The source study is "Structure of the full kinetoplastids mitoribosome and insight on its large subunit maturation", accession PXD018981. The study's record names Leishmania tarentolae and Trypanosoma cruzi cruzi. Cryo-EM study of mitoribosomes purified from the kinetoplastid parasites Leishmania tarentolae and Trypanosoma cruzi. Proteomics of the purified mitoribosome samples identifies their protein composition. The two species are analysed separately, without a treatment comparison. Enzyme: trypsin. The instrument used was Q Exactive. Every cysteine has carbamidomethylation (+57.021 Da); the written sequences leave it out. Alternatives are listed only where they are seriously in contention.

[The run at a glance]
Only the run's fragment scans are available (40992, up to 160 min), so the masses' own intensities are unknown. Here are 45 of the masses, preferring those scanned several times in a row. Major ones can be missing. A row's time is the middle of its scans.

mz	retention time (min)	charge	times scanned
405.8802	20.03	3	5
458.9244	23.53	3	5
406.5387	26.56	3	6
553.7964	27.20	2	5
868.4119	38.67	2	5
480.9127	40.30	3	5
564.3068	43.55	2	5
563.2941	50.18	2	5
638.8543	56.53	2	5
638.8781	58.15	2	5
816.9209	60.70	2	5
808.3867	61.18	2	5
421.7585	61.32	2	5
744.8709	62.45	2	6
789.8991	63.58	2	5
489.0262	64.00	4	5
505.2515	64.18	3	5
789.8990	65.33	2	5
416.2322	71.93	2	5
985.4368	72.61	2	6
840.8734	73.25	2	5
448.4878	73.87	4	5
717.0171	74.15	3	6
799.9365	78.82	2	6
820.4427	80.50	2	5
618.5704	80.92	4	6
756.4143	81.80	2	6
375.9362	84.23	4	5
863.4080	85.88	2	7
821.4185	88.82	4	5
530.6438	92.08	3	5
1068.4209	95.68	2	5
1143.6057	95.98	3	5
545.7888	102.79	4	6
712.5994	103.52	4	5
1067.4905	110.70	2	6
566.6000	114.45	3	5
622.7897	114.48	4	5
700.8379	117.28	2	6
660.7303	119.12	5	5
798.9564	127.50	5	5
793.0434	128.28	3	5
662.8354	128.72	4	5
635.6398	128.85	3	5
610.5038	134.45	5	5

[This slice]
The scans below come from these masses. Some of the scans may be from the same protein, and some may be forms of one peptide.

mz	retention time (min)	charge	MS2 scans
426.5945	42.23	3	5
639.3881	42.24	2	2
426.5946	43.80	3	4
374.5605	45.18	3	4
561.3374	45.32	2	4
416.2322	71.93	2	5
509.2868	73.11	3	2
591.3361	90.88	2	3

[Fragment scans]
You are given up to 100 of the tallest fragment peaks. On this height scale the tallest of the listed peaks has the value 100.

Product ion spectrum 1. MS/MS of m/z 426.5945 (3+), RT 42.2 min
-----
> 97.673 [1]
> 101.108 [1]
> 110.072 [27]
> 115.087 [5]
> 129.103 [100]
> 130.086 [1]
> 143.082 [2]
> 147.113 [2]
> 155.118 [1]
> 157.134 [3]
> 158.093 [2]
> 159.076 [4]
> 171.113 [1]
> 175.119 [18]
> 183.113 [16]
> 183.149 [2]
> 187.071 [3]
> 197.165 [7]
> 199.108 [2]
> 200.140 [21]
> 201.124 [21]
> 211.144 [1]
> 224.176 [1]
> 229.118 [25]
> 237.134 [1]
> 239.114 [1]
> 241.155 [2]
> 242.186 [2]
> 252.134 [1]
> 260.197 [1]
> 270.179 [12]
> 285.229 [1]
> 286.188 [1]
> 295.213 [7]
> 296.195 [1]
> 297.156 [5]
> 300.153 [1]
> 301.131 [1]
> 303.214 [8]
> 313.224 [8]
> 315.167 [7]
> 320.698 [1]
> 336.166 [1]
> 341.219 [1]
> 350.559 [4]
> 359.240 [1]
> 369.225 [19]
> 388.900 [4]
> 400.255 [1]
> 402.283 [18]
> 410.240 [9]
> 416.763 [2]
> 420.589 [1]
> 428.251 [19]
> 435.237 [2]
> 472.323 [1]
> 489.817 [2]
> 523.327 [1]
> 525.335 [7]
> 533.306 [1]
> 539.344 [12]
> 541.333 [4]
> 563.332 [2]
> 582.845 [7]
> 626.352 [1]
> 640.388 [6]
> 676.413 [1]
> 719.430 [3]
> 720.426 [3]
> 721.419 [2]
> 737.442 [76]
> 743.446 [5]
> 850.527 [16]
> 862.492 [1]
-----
Proposed sequence: LDAKLPTHVKR [high]
From: Uncharacterized protein (LtaPh_3618400, A0A640KW77)
Annotated peaks: 101.108 immonium K, 110.072 immonium H, 158.093 y1-17, 159.076 int(DA-28), 171.113 int(PT-28), 175.119 y1, 183.149 int(LP-28), 187.071 int(DA), 199.108 int(PT), 200.140 int(AK), 201.124 a2, 211.144 int(LP), 229.118 b2, 237.134 int(HV), 239.114 int(TH), 242.186 int(KL), 270.179 y4(2+), 286.188 y2-17, 300.153 b3, 303.214 y2, 313.224 int(AKL), 315.167 int(DAK), 320.698 y5(2+), 336.166 int(PTH), 350.559 y9(3+), 369.225 y6(2+), 388.900 y10(3+), 400.255 a4, 402.283 y3, 410.240 b4-18, 416.763 y7-18(2+), 420.589 parent-18(3+), 428.251 b4, 435.237 int(PTHV), 489.817 y8(2+), 523.327 b5-18, 525.335 y9(2+), 539.344 y4, 541.333 b5, 563.332 int(PTHVK), 582.845 y10(2+), 640.388 y5, 719.430 y6-18, 721.419 b7-18, 737.442 y6, 850.527 y7

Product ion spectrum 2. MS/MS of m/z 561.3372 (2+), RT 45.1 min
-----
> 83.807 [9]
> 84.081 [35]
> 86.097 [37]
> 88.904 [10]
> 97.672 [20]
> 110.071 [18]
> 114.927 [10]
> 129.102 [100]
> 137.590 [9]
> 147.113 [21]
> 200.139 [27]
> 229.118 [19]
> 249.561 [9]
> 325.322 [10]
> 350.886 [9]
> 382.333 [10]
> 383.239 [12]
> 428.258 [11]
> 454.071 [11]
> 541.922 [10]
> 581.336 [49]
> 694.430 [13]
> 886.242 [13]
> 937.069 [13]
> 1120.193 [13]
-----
Relative to scan 1, the neutral mass is about 156.10 Da lighter. The peaks in common include scan 1's b2 and b4. Moved by the same mass: scan 1's y2 to 147.113 (y1 here), y4 to 383.239 (y3 here), y6 to 581.336 (y5 here), y7 to 694.430 (y6 here).
Proposed sequence: LDAKLPTHVK [high]
From: Uncharacterized protein (LtaPh_3618400, A0A640KW77)
Annotated peaks: 84.081 immonium K-17, 86.097 immonium L/I, 110.071 immonium H, 129.102 y1-18, 147.113 y1, 229.118 b2, 383.239 y3, 428.258 b4, 581.336 y5, 694.430 y6

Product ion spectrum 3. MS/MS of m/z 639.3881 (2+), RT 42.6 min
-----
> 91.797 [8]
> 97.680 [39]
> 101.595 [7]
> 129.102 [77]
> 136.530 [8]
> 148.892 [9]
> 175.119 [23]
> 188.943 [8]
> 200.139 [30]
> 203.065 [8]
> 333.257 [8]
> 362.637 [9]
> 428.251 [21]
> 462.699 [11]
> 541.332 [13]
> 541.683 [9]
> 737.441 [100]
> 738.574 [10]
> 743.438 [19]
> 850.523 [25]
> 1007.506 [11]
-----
Same neutral mass as scan 1, at another charge and at about the same time. Shared peaks include that scan's b4, b5, y1, y6 and y7.
Proposed sequence: LDAKLPTHVKR [fairly high]
From: Uncharacterized protein (LtaPh_3618400, A0A640KW77)
Annotated peaks: 175.119 y1, 200.139 int(AK), 428.251 b4, 541.332 b5, 737.441 y6, 850.523 y7

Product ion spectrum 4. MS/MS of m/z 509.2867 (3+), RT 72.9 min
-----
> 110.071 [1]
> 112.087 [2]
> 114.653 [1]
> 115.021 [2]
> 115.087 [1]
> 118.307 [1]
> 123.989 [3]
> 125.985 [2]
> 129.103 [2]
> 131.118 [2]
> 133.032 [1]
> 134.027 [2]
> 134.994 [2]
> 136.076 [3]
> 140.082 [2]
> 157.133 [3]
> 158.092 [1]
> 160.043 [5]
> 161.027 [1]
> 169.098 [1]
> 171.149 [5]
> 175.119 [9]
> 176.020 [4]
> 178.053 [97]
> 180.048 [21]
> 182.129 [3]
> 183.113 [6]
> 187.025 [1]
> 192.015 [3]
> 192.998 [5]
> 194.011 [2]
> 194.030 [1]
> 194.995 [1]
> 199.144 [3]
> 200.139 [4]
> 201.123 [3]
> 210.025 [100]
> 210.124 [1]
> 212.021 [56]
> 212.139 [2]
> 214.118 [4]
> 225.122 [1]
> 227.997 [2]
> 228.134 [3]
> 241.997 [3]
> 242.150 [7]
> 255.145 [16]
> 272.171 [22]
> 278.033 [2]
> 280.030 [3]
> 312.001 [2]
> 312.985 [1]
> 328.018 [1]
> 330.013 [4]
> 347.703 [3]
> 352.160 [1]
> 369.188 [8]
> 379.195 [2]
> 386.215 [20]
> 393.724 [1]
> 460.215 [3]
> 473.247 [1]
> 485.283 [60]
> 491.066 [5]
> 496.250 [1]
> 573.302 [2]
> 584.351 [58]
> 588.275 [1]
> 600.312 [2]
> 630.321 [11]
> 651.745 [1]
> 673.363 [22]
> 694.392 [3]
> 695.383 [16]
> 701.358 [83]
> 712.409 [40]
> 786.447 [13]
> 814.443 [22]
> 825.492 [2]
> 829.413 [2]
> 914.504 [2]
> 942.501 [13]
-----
Proposed sequence: TSRDLGAIQVVNPR [high]
From: Uncharacterized protein (LtaPh_3618400, A0A640KW77)
Annotated peaks: 112.087 immonium R-17, 158.092 y1-17, 171.149 int(VV-28), 175.119 y1, 199.144 int(VV), 200.139 int(QV-28), 214.118 int(VN), 228.134 int(QV), 242.150 int(IQ), 255.145 y2-17, 272.171 y2, 369.188 y3-17, 386.215 y3, 460.215 b4, 485.283 y4, 573.302 b5, 584.351 y5, 630.321 b6, 673.363 a7, 695.383 y6-17, 701.358 b7, 712.409 y6, 786.447 a8, 814.443 b8, 825.492 y7, 914.504 a9, 942.501 b9

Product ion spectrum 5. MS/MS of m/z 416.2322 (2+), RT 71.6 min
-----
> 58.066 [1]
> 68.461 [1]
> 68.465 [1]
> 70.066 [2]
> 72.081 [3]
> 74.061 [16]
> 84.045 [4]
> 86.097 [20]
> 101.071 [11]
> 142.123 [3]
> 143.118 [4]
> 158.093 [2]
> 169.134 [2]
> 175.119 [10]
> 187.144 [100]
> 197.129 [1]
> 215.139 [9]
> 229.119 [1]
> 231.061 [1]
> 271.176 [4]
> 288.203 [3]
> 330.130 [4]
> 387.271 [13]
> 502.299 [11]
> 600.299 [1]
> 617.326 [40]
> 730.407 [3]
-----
Proposed sequence: TLDDVLR [high]
From: Uncharacterized protein (LtaPh_3618400, A0A640KW77)
Annotated peaks: 72.081 immonium V, 74.061 a1, 86.097 immonium L/I, 158.093 y1-17, 175.119 y1, 187.144 a2, 197.129 b2-18, 215.139 b2, 229.119 int(LD), 231.061 int(DD), 271.176 y2-17, 288.203 y2, 330.130 int(DDV), 387.271 y3, 502.299 y4, 600.299 y5-17, 617.326 y5, 730.407 y6

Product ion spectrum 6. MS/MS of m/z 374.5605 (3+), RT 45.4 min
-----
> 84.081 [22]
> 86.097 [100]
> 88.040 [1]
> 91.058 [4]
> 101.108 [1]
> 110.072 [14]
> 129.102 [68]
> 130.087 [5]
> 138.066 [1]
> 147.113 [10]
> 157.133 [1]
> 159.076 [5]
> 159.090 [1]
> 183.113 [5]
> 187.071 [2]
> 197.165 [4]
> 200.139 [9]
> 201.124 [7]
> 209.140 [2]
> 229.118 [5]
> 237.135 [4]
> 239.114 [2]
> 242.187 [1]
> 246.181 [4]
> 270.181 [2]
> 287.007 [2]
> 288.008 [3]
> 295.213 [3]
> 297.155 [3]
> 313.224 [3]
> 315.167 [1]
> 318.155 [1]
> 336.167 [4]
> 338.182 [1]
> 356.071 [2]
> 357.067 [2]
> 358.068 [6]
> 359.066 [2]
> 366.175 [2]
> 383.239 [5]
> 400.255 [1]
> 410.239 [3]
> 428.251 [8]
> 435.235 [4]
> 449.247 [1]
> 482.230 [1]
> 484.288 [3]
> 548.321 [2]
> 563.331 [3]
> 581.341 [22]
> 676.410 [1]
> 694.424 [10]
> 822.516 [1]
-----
Same neutral mass as scan 2, at another charge and at about the same time. Shared peaks include that scan's b2, b4, y1, y3, y5 and y6.
Proposed sequence: LDAKLPTHVK [high]
From: Uncharacterized protein (LtaPh_3618400, A0A640KW77)
Annotated peaks: 84.081 immonium K-17, 86.097 immonium L/I, 88.040 immonium D, 101.108 immonium K, 110.072 immonium H, 129.102 y1-18, 130.087 y1-17, 147.113 y1, 159.076 int(DA-28), 187.071 int(DA), 200.139 int(AK), 201.124 a2, 209.140 int(HV-28), 229.118 b2, 237.135 int(HV), 239.114 int(TH), 242.187 int(KL), 246.181 y2, 313.224 int(AKL), 315.167 int(DAK), 318.155 int(PTH-18), 336.167 int(PTH), 338.182 int(THV), 383.239 y3, 400.255 a4, 410.239 b4-18, 428.251 b4, 435.235 int(PTHV), 484.288 y4, 563.331 y5-18, 581.341 y5, 676.410 y6-18, 694.424 y6, 822.516 y7

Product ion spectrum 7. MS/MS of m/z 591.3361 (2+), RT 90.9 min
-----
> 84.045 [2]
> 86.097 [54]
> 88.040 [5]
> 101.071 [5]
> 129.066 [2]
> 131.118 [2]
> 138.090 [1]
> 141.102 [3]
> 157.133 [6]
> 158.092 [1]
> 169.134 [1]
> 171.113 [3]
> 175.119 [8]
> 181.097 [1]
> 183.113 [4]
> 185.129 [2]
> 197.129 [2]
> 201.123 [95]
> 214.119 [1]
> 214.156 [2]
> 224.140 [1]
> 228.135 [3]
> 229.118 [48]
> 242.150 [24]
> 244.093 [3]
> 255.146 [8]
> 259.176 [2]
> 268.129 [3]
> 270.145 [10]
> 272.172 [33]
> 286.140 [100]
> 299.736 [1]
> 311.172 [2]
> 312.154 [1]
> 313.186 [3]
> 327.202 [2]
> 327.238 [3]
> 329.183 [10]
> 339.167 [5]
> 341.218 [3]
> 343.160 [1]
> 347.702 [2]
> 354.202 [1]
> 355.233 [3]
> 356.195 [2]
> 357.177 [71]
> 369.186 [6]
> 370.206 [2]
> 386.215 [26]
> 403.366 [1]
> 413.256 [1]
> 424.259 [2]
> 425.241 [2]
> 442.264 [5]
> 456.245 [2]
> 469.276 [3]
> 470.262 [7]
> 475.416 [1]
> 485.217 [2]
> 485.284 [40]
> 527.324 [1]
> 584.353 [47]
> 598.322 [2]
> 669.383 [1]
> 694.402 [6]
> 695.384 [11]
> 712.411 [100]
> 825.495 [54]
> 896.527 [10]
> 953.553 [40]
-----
Against scan 4, this peptide measures about 344.18 Da lighter. The peaks in common include scan 4's y1, y2, y3, y4, y5, y6 and y7. Shifted by that mass: scan 4's b5 to 229.118 (b2 here), b6 to 286.140 (b3 here), b7 to 357.177 (b4 here), b8 to 470.262 (b5 here), b9 to 598.322 (b6 here).
Proposed sequence: DLGAIQVVNPR [high]
From: Uncharacterized protein (LtaPh_3618400, A0A640KW77)
Annotated peaks: 84.045 immonium Q-17, 86.097 immonium L/I, 88.040 a1, 101.071 immonium Q, 129.066 int(GA), 157.133 int(AI-28), 158.092 y1-17, 171.113 int(LG), 175.119 y1, 185.129 int(AI), 201.123 a2, 214.119 int(VN), 214.156 int(IQ-28), 228.135 int(QV), 229.118 b2, 242.150 int(IQ), 255.146 y2-17, 268.129 b3-18, 272.172 y2, 286.140 b3, 311.172 int(VNP), 313.186 int(AIQ), 327.202 int(QVV), 329.183 a4, 339.167 b4-18, 341.218 int(IQV), 355.233 int(LGAI), 357.177 b4, 369.186 y3-17, 370.206 int(GAIQ), 386.215 y3, 413.256 y7(2+), 442.264 a5, 470.262 b5, 485.284 y4, 584.353 y5, 598.322 b6, 695.384 y6-17, 712.411 y6, 825.495 y7, 896.527 y8, 953.553 y9

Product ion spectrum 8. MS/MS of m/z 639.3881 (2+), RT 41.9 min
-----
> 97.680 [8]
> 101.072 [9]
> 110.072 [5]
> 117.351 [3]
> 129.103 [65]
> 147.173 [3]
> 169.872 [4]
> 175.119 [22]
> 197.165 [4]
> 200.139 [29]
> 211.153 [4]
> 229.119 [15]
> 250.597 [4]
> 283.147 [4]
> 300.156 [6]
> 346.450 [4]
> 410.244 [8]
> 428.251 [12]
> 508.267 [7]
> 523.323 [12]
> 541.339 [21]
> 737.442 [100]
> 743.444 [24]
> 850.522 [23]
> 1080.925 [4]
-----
The same precursor as scan 3. The peaks in common include that scan's b4, b5, y1, y6 and y7.
Proposed sequence: LDAKLPTHVKR [high]
From: Uncharacterized protein (LtaPh_3618400, A0A640KW77)
Annotated peaks: 110.072 immonium H, 175.119 y1, 200.139 int(AK), 229.119 b2, 300.156 b3, 410.244 b4-18, 428.251 b4, 523.323 b5-18, 541.339 b5, 737.442 y6, 850.522 y7

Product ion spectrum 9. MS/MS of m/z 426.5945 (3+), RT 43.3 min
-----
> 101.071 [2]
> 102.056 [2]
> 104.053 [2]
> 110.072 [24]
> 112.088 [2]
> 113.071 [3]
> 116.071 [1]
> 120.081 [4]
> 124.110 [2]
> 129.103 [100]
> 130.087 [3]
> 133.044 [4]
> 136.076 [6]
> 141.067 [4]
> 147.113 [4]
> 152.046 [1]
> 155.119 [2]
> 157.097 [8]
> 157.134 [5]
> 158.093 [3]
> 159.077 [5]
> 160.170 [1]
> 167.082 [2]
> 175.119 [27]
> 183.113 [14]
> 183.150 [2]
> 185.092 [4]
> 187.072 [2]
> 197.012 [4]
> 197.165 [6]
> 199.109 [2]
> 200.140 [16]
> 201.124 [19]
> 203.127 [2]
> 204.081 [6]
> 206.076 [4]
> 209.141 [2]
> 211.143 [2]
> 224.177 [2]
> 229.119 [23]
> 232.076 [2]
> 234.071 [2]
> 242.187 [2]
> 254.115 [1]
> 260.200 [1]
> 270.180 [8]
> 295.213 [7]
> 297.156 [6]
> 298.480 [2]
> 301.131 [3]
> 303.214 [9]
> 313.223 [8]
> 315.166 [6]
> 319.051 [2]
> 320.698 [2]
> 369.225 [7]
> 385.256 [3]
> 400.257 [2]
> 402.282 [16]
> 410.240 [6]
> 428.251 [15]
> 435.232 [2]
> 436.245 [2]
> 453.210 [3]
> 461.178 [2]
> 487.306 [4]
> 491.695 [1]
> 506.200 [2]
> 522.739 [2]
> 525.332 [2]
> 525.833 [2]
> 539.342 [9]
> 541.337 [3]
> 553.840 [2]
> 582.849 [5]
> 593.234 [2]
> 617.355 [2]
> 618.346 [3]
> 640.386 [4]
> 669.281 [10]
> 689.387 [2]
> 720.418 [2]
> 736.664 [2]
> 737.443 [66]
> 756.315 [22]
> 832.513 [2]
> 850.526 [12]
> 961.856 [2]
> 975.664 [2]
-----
The same precursor as scan 1. Recurring here: scan 1's y4, y5, y5(2+), y6, y6(2+), y7, y9(2+) and y10(2+).
Proposed sequence: LDAKLPTHVKR [high]
From: Uncharacterized protein (LtaPh_3618400, A0A640KW77)
Annotated peaks: 110.072 immonium H, 112.088 immonium R-17, 158.093 y1-17, 159.077 int(DA-28), 175.119 y1, 183.150 int(LP-28), 187.072 int(DA), 199.109 int(PT), 200.140 int(AK), 201.124 a2, 211.143 int(LP), 229.119 b2, 242.187 int(KL), 303.214 y2, 313.223 int(AKL), 315.166 int(DAK), 320.698 y5(2+), 369.225 y6(2+), 385.256 y3-17, 400.257 a4, 402.282 y3, 410.240 b4-18, 428.251 b4, 435.232 int(PTHV), 525.332 y9(2+), 525.833 y9(2+) 13C, 539.342 y4, 541.337 b5, 582.849 y10(2+), 640.386 y5, 720.418 y6-17, 737.443 y6, 832.513 y7-18, 850.526 y7

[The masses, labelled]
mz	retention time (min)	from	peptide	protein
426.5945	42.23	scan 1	LDAKLPTHVKR	Uncharacterized protein (A0A640KW77)
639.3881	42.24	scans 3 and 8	LDAKLPTHVKR	Uncharacterized protein (A0A640KW77)
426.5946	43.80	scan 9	LDAKLPTHVKR	Uncharacterized protein (A0A640KW77)
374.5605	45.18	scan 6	LDAKLPTHVK	Uncharacterized protein (A0A640KW77)
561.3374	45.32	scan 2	LDAKLPTHVK	Uncharacterized protein (A0A640KW77)
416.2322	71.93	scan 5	TLDDVLR	Uncharacterized protein (A0A640KW77)
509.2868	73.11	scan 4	TSRDLGAIQVVNPR	Uncharacterized protein (A0A640KW77)
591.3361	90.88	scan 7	DLGAIQVVNPR	Uncharacterized protein (A0A640KW77)

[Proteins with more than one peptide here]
- Scans 1, 2, 3, 4, 5, 6, 7, 8 and 9: 5 peptides of Uncharacterized protein (LtaPh_3618400, A0A640KW77). These scans cover residues 391-397 and 402-426 of its 431 residues.